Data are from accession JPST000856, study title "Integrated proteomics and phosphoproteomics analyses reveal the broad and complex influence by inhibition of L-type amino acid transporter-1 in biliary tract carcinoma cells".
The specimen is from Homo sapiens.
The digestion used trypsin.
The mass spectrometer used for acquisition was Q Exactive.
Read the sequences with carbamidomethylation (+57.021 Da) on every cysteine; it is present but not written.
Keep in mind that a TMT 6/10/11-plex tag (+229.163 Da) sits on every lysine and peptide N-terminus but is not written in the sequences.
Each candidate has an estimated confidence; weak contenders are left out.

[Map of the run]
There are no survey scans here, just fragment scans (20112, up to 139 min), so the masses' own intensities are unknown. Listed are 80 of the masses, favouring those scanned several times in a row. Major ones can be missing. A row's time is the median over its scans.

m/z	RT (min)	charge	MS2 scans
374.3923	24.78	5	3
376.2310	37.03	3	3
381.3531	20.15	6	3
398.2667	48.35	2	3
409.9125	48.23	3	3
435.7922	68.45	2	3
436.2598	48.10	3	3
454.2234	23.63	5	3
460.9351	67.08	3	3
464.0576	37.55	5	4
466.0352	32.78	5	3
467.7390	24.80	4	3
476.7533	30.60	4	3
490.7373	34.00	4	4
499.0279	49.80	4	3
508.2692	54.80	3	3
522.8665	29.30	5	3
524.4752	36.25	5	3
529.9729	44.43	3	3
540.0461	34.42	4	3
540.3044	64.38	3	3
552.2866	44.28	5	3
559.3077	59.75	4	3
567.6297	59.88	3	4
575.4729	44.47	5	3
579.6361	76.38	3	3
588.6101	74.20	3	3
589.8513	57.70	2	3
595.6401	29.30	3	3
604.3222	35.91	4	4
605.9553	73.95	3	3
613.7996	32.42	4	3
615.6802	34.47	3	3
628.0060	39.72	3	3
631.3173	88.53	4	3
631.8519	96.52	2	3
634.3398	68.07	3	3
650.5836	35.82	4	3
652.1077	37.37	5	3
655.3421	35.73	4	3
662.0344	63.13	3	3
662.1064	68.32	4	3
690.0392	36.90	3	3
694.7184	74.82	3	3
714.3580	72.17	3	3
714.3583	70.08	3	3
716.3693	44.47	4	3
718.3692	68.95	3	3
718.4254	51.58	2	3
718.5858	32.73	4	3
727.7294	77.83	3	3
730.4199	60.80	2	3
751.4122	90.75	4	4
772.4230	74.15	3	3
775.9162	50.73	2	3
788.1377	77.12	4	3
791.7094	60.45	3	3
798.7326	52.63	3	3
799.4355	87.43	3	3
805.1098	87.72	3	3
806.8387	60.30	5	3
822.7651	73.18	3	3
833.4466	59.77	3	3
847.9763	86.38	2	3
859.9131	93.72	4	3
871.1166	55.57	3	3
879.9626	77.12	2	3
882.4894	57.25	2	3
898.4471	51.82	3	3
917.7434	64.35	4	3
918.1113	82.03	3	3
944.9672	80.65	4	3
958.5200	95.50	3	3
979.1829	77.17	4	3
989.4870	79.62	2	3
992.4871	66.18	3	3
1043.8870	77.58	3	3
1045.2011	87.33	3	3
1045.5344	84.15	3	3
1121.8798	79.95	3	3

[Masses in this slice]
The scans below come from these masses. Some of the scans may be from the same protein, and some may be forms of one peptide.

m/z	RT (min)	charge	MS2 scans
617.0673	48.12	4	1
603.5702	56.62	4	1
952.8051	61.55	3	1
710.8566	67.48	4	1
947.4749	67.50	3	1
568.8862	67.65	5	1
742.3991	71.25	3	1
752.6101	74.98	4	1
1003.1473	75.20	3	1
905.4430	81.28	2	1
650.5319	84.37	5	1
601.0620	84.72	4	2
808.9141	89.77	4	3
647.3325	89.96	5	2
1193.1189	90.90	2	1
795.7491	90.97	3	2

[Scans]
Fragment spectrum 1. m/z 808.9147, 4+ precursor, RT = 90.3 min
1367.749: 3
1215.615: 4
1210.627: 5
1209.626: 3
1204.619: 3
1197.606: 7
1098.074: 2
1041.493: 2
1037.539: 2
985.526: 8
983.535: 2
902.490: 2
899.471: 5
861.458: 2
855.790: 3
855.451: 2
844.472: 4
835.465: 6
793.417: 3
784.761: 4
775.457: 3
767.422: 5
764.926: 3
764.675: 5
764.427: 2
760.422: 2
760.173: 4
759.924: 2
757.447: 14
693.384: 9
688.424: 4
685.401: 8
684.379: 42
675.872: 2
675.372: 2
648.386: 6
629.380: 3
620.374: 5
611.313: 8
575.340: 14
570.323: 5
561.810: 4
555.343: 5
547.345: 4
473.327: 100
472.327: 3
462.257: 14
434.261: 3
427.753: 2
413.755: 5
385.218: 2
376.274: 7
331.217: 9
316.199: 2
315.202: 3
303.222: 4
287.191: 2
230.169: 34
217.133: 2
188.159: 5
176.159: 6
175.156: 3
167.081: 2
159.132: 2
Fragment ions:
whole tag	230.17
a1	303.22
b1	331.22
y1	376.27
int. RLD	385.22
a2	434.26
b2	462.26
y2	473.33
a3	547.35
b8-H3PO4++	570.32
b3	575.34
int. PERLD	611.31
y8-H3PO4++	620.37
b10-H3PO4++	684.38
y4	685.40
b4	688.42
b5-H3PO4	757.45
y12-H3PO4++	835.47
b14-H3PO4++	899.47
b7-H3PO4	983.54
b10-H3PO4	1367.75
Likeliest peptide: TMIIS(ph)PERLDPFADGGKT(ph)PDPK
How sure: 0.99
Source protein: Splicing factor 3B subunit 1 (SF3B1, O75533)

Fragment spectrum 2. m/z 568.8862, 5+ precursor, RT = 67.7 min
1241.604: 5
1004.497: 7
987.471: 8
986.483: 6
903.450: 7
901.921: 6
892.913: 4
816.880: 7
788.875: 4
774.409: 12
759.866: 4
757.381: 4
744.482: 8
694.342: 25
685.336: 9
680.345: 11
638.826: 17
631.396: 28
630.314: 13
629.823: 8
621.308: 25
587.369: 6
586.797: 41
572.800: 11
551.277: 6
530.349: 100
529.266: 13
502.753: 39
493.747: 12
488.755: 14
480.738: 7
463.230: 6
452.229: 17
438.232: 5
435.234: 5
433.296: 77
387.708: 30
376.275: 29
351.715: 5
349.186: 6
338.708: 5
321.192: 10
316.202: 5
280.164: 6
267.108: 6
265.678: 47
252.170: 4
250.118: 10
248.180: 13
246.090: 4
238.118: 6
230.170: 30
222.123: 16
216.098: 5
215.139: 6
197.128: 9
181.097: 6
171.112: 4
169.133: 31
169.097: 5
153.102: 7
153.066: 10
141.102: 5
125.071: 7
Fragment ions:
int. PA-CO	141.10
int. PA	169.10
int. PV-CO	169.13
int. PV	197.13
int. LT	215.14
int. SQ	216.10
whole tag	230.17
int. MGG	246.09
y3++	265.68
y4++	316.20
b3-H2O++	321.19
y1	376.28
b4++	387.71
y2	433.30
b5++	452.23
b6-H2O++	493.75
b6++	502.75
y3	530.35
b7++	551.28
b8++	586.80
b9-H2O++	621.31
b9++	630.31
y4	631.40
b10-H2O++	685.34
b10++	694.34
y5	744.48
b4-NH3	757.38
b11++	759.87
b4	774.41
b13++	816.88
b15-H3PO4++	901.92
b5	903.45
b6-H2O	986.48
b6-NH3	987.47
b6	1004.50
b9-H2O	1241.60
Likeliest peptide: SRWDETPASQMGGST(ph)PVLTPGK
How sure: 0.75
Not ruled out: SRWDETPASQMGGS(ph)TPVLTPGK (prob. 0.20)
Localization is not certain.
Source protein: Splicing factor 3B subunit 1 (SF3B1, O75533)

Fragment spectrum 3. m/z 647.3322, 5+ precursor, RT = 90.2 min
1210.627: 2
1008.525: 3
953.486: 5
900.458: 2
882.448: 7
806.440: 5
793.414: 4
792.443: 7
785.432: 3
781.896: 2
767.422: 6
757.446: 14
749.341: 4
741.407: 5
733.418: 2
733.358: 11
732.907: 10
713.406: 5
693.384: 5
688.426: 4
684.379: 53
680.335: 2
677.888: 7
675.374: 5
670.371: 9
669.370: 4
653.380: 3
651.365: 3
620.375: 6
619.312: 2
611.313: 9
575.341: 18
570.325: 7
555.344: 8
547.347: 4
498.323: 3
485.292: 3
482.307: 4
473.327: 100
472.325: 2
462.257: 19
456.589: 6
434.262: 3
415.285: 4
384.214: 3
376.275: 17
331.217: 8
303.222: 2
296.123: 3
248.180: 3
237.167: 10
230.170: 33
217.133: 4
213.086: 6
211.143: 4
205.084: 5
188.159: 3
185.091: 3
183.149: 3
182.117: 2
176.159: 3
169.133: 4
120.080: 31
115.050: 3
The same neutral mass as scan 1, at another charge and at about the same time. The peaks in common include that scan's b1, b2, b3, b4, y1 and y2.
Fragment ions:
int. GG	115.05
imm F	120.08
int. DP-CO	185.09
int. DP	213.09
whole tag	230.17
y2++	237.17
a1	303.22
b1	331.22
y1	376.28
int. GK	415.29
a2	434.26
b2	462.26
y2	473.33
a3	547.35
b8-H3PO4++	570.33
b3	575.34
int. PERLD	611.31
b8++	619.31
y8-H3PO4++	620.38
y8++	669.37
y9-H3PO4++	677.89
b10-H3PO4++	684.38
b4	688.43
y10-H3PO4++	713.41
b11-H3PO4++	732.91
b5-H3PO4	757.45
b11++	781.90
y17+++	793.41
b12-H3PO4++	806.44
Likeliest peptide: TMIIS(ph)PERLDPFADGGKT(ph)PDPK
How sure: 0.99
Source protein: Splicing factor 3B subunit 1 (SF3B1, O75533)

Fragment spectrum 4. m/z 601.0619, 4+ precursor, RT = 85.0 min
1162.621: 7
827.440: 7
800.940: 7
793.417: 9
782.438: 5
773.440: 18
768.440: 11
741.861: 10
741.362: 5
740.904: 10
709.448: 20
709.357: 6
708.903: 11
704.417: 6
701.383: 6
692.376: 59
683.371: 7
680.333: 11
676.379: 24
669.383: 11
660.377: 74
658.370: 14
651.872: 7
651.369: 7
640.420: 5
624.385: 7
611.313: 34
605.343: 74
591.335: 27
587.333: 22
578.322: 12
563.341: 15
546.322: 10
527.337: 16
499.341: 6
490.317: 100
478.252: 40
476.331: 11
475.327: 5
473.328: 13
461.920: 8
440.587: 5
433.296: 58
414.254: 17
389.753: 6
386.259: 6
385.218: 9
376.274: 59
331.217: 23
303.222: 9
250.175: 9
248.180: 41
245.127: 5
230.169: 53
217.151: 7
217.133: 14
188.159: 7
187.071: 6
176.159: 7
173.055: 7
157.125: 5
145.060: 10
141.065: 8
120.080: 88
Fragment ions:
imm F	120.08
int. DG-CO	145.06
int. DG	173.06
int. AD	187.07
int. PF-CO	217.13
y2++	217.15
whole tag	230.17
int. PF	245.13
a1	303.22
b1	331.22
y1	376.27
int. RLD	385.22
b2-CH4SO	414.25
y2	433.30
b2	478.25
y3	490.32
b3-CH4SO	527.34
a3	563.34
b8-H3PO4++	578.32
y4-H2O	587.33
b3	591.34
y4	605.34
int. PERLD	611.31
b4-CH4SO	640.42
y5-H2O	658.37
y5	676.38
b10-H3PO4++	692.38
b4	704.42
b11-H3PO4++	740.90
b10++	741.36
b5-H3PO4	773.44
Likeliest peptide: TM(ox)IIS(ph)PERLDPFADGGK
How sure: 0.99
Source protein: Splicing factor 3B subunit 1 (SF3B1, O75533)

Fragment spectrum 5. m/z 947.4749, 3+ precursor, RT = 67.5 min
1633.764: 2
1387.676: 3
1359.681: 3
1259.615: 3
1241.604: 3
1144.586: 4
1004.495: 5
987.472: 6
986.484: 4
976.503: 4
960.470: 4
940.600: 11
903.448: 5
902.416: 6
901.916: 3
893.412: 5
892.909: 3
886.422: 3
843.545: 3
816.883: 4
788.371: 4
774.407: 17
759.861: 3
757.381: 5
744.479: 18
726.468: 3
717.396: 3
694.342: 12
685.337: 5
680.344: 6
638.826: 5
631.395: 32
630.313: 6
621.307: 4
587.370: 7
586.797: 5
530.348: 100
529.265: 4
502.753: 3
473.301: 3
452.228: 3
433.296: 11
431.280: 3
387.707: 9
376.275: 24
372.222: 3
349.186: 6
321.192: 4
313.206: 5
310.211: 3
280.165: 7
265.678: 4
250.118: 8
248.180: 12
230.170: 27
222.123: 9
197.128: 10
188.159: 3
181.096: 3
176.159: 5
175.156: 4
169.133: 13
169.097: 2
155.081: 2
Fragment ions:
int. PG	155.08
int. PA	169.10
int. PV-CO	169.13
int. PV	197.13
whole tag	230.17
y3++	265.68
int. PVL	310.21
b3-H2O++	321.19
y1	376.28
b4++	387.71
y2	433.30
b5++	452.23
b2	473.30
b6++	502.75
y3	530.35
b8++	586.80
b9-H2O++	621.31
b9++	630.31
y4	631.40
b10-H2O++	685.34
b10++	694.34
y5-H2O	726.47
y5	744.48
b4-NH3	757.38
b11++	759.86
b4	774.41
b12++	788.37
b13++	816.88
y6	843.55
b5-NH3	886.42
b15-H3PO4++	901.92
b15-H3PO4++ 13C	902.42
b5	903.45
y7	940.60
y17-H2O++	960.47
a6	976.50
b6-H2O	986.48
b6-NH3	987.47
b6	1004.50
b9-H2O	1241.60
b9	1259.62
a10	1359.68
b10	1387.68
Likeliest peptide: SRWDETPASQMGGST(ph)PVLTPGK
How sure: 0.80
Not ruled out: SRWDETPASQMGGS(ph)TPVLTPGK (prob. 0.20)
Localization is not certain.
Source protein: Splicing factor 3B subunit 1 (SF3B1, O75533)

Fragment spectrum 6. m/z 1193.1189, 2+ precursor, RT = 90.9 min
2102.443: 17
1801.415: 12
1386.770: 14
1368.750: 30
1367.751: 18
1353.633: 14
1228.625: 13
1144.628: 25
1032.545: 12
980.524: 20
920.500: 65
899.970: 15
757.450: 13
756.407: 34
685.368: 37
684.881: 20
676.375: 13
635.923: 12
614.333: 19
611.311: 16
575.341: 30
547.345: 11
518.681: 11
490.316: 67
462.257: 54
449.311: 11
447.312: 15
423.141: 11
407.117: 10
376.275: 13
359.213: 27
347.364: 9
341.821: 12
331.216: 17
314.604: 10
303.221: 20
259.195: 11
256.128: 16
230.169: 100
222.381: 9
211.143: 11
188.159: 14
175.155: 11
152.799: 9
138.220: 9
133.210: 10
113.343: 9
Against scan 4, this peptide measures about 16.00 Da lighter. The peaks in common include that scan's b1, y1, y3 and y5. Moved by the same mass: scan 4's b2 to 462.26, b3 to 575.34.
Fragment ions:
whole tag	230.17
a1	303.22
b1	331.22
y1	376.28
b2	462.26
y3	490.32
a3	547.35
b3	575.34
int. PERLD	611.31
y5	676.38
b5-H3PO4	757.45
y7	920.50
b10-H3PO4	1367.75
b10-H3PO4 13C	1368.75
Likeliest peptide: TMIIS(ph)PERLDPFADGGK
How sure: 0.99
Source protein: Splicing factor 3B subunit 1 (SF3B1, O75533)

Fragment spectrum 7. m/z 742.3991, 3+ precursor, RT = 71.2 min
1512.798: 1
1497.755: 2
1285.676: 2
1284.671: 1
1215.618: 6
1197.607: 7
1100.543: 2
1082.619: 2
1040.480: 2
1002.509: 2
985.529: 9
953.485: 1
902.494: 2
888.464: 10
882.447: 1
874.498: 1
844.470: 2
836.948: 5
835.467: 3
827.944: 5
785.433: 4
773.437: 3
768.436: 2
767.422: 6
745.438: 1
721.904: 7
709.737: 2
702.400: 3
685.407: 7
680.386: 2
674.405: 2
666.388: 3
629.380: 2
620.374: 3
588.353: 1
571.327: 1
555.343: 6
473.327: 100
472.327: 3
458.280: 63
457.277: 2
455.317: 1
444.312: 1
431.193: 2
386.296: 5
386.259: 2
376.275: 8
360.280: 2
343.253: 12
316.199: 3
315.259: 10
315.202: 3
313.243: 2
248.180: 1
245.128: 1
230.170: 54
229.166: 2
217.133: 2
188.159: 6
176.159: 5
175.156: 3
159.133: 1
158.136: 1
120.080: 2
Against scan 1, this peptide measures about 1007.45 Da lighter. The peaks in common include that scan's y1, y2 and y4.
Fragment ions:
imm F	120.08
int. PF-CO	217.13
whole tag	230.17
int. PF	245.13
a1	315.26
b1	343.25
y1	376.28
int. DPFA	431.19
y2-H2O	455.32
b2	458.28
y2	473.33
y3-NH3	571.33
y3	588.35
y8-H3PO4++	620.37
a4	674.41
b9++	680.39
y4	685.41
b4	702.40
parent-H3PO4+++	709.74
b10-H3PO4++	721.90
a5	745.44
y5-H3PO4	768.44
b5	773.44
b12-H3PO4++	827.94
y12-H3PO4++	835.47
b6	888.46
b8	1002.51
Likeliest peptide: LDPFADGGKT(ph)PDPK
How sure: 0.99
Source protein: Splicing factor 3B subunit 1 (SF3B1, O75533)

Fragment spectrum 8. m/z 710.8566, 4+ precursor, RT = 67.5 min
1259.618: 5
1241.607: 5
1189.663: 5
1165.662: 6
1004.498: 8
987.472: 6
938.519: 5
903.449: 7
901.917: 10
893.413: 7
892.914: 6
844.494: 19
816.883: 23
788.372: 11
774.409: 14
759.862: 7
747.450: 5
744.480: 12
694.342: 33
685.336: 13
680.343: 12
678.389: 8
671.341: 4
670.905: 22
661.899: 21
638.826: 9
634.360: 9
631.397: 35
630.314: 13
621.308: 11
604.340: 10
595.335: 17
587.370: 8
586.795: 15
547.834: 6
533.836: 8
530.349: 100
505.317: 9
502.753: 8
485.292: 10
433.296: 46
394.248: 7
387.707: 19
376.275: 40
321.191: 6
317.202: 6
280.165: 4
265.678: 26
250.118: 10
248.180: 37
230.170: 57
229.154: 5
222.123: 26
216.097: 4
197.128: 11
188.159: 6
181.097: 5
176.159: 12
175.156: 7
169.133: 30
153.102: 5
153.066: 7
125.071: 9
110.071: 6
Fragment ions:
int. PV-CO	169.13
int. PV	197.13
int. SQ	216.10
whole tag	230.17
y3++	265.68
b1	317.20
b3-H2O++	321.19
y1	376.28
b4++	387.71
y2	433.30
b6++	502.75
y3	530.35
b8++	586.80
b9-H2O++	621.31
b9++	630.31
y4	631.40
b10-H2O++	685.34
b10++	694.34
y5	744.48
b11++	759.86
b4	774.41
b12++	788.37
b13++	816.88
b15-H3PO4++	901.92
b5	903.45
b6-NH3	987.47
b6	1004.50
b9-H2O	1241.61
b9	1259.62
Likeliest peptide: SRWDETPASQMGGST(ph)PVLTPGK
How sure: 0.80
Not ruled out: SRWDETPASQMGGS(ph)TPVLTPGK (prob. 0.20)
Localization is not certain.
Source protein: Splicing factor 3B subunit 1 (SF3B1, O75533)

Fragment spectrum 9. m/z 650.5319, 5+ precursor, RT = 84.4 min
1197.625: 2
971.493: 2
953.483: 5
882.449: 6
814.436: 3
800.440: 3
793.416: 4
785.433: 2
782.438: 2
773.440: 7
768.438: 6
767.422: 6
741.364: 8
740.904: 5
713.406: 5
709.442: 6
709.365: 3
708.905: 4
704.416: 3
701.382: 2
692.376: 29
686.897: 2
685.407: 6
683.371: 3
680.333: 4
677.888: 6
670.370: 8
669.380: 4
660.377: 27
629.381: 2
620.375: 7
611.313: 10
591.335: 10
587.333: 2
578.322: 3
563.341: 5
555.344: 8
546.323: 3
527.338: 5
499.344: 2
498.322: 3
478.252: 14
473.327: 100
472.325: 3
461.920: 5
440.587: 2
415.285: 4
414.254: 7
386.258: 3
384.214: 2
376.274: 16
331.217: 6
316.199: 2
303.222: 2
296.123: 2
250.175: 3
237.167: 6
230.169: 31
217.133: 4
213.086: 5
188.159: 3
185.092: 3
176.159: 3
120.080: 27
Against scan 1, the neutral mass is about 15.99 Da heavier. Shared peaks include scan 1's b1, y1, y2 and y4. Moved by the same mass: scan 1's b2 to 478.25, b3 to 591.34, b4 to 704.42.
Fragment ions:
imm F	120.08
int. DP-CO	185.09
int. DP	213.09
whole tag	230.17
y2++	237.17
a1	303.22
b1	331.22
y1	376.27
b2-CH4SO	414.25
int. GK	415.29
y2	473.33
b2	478.25
b3-CH4SO	527.34
a3	563.34
b8-H3PO4++	578.32
int. DGGK	587.33
b3	591.34
int. PERLD	611.31
y8-H3PO4++	620.38
y9-H3PO4++	677.89
y4	685.41
b10-H3PO4++	692.38
b4	704.42
y10-H3PO4++	713.41
b11-H3PO4++	740.90
b10++	741.36
y5-H3PO4	768.44
b5-H3PO4	773.44
b12-H3PO4++	814.44
Likeliest peptide: TM(ox)IIS(ph)PERLDPFADGGKT(ph)PDPK
How sure: 0.99
Source protein: Splicing factor 3B subunit 1 (SF3B1, O75533)

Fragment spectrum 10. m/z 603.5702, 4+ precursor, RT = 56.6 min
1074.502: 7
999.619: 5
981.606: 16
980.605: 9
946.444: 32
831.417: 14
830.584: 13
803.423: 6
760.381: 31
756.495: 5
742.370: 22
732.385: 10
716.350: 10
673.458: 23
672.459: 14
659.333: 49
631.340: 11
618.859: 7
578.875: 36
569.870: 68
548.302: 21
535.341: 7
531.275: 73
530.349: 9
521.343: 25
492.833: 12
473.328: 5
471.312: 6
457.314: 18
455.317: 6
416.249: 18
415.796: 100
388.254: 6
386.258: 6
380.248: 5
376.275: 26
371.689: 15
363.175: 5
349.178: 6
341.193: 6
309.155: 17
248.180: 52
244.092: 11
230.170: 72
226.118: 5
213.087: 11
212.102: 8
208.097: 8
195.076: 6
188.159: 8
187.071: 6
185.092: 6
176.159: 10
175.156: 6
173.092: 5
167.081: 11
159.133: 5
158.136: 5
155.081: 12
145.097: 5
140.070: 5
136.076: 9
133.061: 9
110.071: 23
Fragment ions:
int. TA-CO	145.10
int. PG	155.08
int. TA	173.09
int. AD	187.07
int. PGA	226.12
whole tag	230.17
int. DQ	244.09
y1	376.28
a1	388.25
y3++	415.80
b1	416.25
int. PK	455.32
y4-H3PO4++	457.31
y5-H3PO4++	492.83
y6-H3PO4++	521.34
b2	531.28
y7-H3PO4++	569.87
y7++	618.86
a3	631.34
b3	659.33
a4	732.39
b4-H2O	742.37
b4	760.38
a5	803.42
y3	830.58
b5	831.42
b6	946.44
b7	1074.50
Likeliest peptide: WDQTADQTPGAT(ph)PKK
How sure: 0.99
Source protein: Splicing factor 3B subunit 1 (SF3B1, O75533)

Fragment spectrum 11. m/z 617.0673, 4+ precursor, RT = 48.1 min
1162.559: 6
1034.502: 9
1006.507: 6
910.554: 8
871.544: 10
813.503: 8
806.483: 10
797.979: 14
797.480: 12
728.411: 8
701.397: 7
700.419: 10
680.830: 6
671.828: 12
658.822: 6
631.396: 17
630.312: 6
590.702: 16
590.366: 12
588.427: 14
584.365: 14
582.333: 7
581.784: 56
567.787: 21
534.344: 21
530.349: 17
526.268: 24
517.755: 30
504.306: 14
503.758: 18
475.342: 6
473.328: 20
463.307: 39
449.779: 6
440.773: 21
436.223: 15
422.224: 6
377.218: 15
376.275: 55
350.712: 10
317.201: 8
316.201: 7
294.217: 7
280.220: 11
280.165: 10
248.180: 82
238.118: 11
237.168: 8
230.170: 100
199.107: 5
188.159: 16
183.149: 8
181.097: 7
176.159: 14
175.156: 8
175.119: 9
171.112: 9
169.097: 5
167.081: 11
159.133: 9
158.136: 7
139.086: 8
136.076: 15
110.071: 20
Fragment ions:
imm H	110.07
imm Y	136.08
whole tag	230.17
y4++	316.20
y5-H3PO4++	350.71
y1	376.28
b5++	436.22
y2	463.31
y8-H3PO4++	504.31
b6++	517.76
y3	534.34
b7++	581.78
b8++	630.31
y4	631.40
b9-H2O++	671.83
b9++	680.83
y5-H3PO4	700.42
y6-H3PO4	813.50
y7-H3PO4	910.55
a6	1006.51
b6	1034.50
b7	1162.56
Likeliest peptide: RHCSTYQPTPPLS(ph)PASK
How sure: 0.98
Source protein: Sentrin-specific protease 6 (SENP6, Q9GZR1)

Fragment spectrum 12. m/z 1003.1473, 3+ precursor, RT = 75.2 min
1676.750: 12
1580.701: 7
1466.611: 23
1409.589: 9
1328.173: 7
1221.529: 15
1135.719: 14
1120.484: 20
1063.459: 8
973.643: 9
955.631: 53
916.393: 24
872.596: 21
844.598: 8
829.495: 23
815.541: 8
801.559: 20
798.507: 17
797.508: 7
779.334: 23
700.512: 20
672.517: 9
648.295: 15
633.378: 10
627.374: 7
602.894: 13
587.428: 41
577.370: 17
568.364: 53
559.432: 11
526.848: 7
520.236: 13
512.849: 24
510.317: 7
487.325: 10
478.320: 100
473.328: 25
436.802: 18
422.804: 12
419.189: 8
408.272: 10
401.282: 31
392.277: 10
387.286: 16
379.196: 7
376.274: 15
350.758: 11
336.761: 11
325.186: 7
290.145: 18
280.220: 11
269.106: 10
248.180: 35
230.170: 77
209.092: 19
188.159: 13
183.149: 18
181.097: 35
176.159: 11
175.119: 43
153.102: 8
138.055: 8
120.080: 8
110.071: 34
Fragment ions:
imm H	110.07
imm F	120.08
y1	175.12
whole tag	230.17
int. HM	269.11
y2	290.15
int. PLGG	325.19
b2++	350.76
b3-H2O++	392.28
b3++	401.28
y3	419.19
b4++	436.80
b5-H3PO4++	478.32
y4	520.24
b6-H3PO4++	526.85
a1	559.43
b1	587.43
y5	648.30
a2	672.52
b2	700.51
y6	779.33
b3	801.56
a4	844.60
b4	872.60
y7	916.39
b5-H3PO4	955.63
y8	1063.46
y9	1120.48
y10	1221.53
y12	1409.59
y13	1466.61
y15	1676.75
Likeliest peptide: KLTAT(ph)PT(ph)PLGGMTGFHMQTEDR
How sure: 0.99
Source protein: Splicing factor 3B subunit 1 (SF3B1, O75533)

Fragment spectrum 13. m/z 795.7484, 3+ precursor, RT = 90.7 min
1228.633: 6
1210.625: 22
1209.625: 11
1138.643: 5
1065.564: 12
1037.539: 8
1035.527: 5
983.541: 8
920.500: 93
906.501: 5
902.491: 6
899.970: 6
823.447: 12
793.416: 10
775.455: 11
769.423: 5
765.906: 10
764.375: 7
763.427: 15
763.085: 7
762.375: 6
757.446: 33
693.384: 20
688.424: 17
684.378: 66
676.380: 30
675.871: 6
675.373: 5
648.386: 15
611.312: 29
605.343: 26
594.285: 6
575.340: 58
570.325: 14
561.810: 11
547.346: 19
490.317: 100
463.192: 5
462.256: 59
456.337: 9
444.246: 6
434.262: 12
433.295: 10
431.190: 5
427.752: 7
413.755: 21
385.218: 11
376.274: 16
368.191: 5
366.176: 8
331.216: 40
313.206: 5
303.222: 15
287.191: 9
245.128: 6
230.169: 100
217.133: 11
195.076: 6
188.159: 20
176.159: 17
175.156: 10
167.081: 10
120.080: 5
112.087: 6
Same neutral mass as scan 6, at another charge and at about the same time. Recurring here: that scan's b1, b2, b3, y1, y3, y5 and y7.
Fragment ions:
imm R-NH3	112.09
imm F	120.08
int. PF-CO	217.13
whole tag	230.17
int. PF	245.13
a1	303.22
b1	331.22
y1	376.27
int. RLD	385.22
int. DPFA	431.19
y2	433.30
a2	434.26
b2-H2O	444.25
b2	462.26
y3	490.32
a3	547.35
b8-H3PO4++	570.33
b3	575.34
y4	605.34
int. PERLD	611.31
y5	676.38
b10-H3PO4++	684.38
b4	688.42
b5-H3PO4	757.45
parent-H3PO4+++	763.09
y12++	765.91
y6	823.45
y7-H2O	902.49
y7	920.50
b7-H3PO4	983.54
y8	1035.53
Likeliest peptide: TMIIS(ph)PERLDPFADGGK
How sure: 0.99
Source protein: Splicing factor 3B subunit 1 (SF3B1, O75533)

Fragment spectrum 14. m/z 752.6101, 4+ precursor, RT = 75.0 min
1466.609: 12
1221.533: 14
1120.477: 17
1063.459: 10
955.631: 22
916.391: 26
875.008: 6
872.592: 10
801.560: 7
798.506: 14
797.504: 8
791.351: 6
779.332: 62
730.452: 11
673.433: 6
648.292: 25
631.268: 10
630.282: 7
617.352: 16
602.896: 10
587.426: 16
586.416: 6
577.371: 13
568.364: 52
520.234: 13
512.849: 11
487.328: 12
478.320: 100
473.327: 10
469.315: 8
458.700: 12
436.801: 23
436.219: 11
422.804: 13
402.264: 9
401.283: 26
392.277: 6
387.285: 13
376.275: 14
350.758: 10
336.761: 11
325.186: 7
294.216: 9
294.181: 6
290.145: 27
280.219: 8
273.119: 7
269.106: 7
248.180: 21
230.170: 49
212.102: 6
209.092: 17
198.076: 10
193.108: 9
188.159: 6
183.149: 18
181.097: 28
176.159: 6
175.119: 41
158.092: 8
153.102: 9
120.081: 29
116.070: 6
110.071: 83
Same neutral mass as scan 12, at another charge and at about the same time. Shared peaks include that scan's y4, y5, y6, y7, y8, y9, y10 and y13.
Fragment ions:
imm H	110.07
imm F	120.08
y1-NH3	158.09
y1	175.12
whole tag	230.17
int. HM	269.11
y2-NH3	273.12
y2	290.15
b1++	294.22
int. PLGG	325.19
b2++	350.76
b3-H2O++	392.28
b3++	401.28
b4++	436.80
y7++	458.70
b5-H3PO4++	478.32
y4	520.23
b1	587.43
b7-H3PO4++	617.35
y5-H2O	630.28
y5-NH3	631.27
y5	648.29
y6	779.33
b3	801.56
b4	872.59
y7	916.39
b5-H3PO4	955.63
y8	1063.46
y9	1120.48
y10	1221.53
y13	1466.61
Likeliest peptide: KLTAT(ph)PT(ph)PLGGMTGFHMQTEDR
How sure: 0.99
Source protein: Splicing factor 3B subunit 1 (SF3B1, O75533)

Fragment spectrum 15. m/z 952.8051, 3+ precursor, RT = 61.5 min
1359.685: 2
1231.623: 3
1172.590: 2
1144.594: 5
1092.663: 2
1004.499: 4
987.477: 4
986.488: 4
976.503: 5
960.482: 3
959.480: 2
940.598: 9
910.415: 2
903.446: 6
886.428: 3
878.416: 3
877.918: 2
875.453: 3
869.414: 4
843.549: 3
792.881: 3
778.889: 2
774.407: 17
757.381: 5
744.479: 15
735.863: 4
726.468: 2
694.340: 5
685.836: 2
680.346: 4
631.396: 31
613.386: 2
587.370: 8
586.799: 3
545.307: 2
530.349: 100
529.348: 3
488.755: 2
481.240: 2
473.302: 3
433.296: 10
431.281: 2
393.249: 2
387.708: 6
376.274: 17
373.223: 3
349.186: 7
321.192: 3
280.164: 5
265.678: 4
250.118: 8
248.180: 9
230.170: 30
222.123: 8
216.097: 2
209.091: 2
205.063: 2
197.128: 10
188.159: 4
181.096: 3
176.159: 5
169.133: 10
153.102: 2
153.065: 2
Fragment ions:
int. PV-CO	169.13
int. PV	197.13
int. M(ox)G	205.06
int. SQ	216.10
whole tag	230.17
y3++	265.68
b3-H2O++	321.19
y1	376.27
b4++	387.71
y2	433.30
b2	473.30
y3	530.35
b8++	586.80
y4-H2O	613.39
y4	631.40
b10++	694.34
y5-H2O	726.47
y5	744.48
b4-NH3	757.38
b4	774.41
y6	843.55
y15-H2O++	869.41
a5	875.45
b5-NH3	886.43
b5	903.45
y7	940.60
a6	976.50
b6-H2O	986.49
b6-NH3	987.48
b6	1004.50
a8	1144.59
b8	1172.59
Likeliest peptide: SRWDETPASQM(ox)GGST(ph)PVLTPGK
How sure: 0.70
Not ruled out: SRWDETPASQM(ox)GGS(ph)TPVLTPGK (prob. 0.25)
Localization is not certain.
Source protein: Splicing factor 3B subunit 1 (SF3B1, O75533)

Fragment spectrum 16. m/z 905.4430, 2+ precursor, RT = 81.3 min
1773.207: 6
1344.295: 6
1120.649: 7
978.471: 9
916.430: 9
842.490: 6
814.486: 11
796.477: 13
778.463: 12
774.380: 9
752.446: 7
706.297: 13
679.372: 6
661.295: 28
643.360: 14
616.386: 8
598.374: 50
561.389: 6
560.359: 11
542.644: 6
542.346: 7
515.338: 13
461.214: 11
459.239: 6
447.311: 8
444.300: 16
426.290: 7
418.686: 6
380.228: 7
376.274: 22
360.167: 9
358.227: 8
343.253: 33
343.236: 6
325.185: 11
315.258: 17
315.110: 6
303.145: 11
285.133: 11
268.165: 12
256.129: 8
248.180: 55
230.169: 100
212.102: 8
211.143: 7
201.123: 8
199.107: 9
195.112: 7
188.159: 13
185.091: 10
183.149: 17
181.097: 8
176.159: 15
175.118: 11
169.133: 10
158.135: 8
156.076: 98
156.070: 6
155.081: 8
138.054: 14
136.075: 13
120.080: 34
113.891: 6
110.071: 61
Fragment ions:
imm H	110.07
imm F	120.08
y1	156.08
int. TP-H2O	181.10
int. PL-CO	183.15
int. TP	199.11
int. PL	211.14
whole tag	230.17
int. PLG	268.17
y2-H2O	285.13
y2	303.15
a1	315.26
int. PLGG	325.19
b1	343.25
y3	360.17
b2-H2O	426.29
b2	444.30
y4	461.21
b3	515.34
b4-H2O	598.37
b4	616.39
y7	706.30
b6-H3PO4	796.48
y9	916.43
b10-H3PO4	1120.65
Likeliest peptide: LTATPT(ph)PLGGMTGFH
How sure: 0.95
Source protein: Splicing factor 3B subunit 1 (SF3B1, O75533)

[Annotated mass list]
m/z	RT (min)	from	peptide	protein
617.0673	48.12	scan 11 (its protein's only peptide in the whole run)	RHCSTYQPTPPLS(ph)PASK	SENP6 (rests on one peptide)
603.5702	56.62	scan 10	WDQTADQTPGAT(ph)PKK	SF3B1
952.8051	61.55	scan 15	SRWDETPASQM(ox)GGST(ph)PVLTPGK (site uncertain)	SF3B1
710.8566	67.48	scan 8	SRWDETPASQMGGST(ph)PVLTPGK (site uncertain)	SF3B1
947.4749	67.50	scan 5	SRWDETPASQMGGST(ph)PVLTPGK (site uncertain)	SF3B1
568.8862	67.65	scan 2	SRWDETPASQMGGST(ph)PVLTPGK (site uncertain)	SF3B1
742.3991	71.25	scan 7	LDPFADGGKT(ph)PDPK	SF3B1
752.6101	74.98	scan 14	KLTAT(ph)PT(ph)PLGGMTGFHMQTEDR	SF3B1
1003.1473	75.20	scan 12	KLTAT(ph)PT(ph)PLGGMTGFHMQTEDR	SF3B1
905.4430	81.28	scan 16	LTATPT(ph)PLGGMTGFH	SF3B1
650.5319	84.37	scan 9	TM(ox)IIS(ph)PERLDPFADGGKT(ph)PDPK	SF3B1
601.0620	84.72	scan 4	TM(ox)IIS(ph)PERLDPFADGGK	SF3B1
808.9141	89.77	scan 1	TMIIS(ph)PERLDPFADGGKT(ph)PDPK	SF3B1
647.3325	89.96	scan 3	TMIIS(ph)PERLDPFADGGKT(ph)PDPK	SF3B1
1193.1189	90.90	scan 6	TMIIS(ph)PERLDPFADGGK	SF3B1
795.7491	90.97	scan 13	TMIIS(ph)PERLDPFADGGK	SF3B1

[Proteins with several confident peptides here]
- Scans 1, 2, 3, 4, 5, 6, 7, 8, 9, 10, 12, 13, 14, 15 and 16: 7 peptides of Splicing factor 3B subunit 1 (SF3B1, O75533). These scans cover residues 125-146, 200-214, 336-357 and 430-451 of its 1304 residues.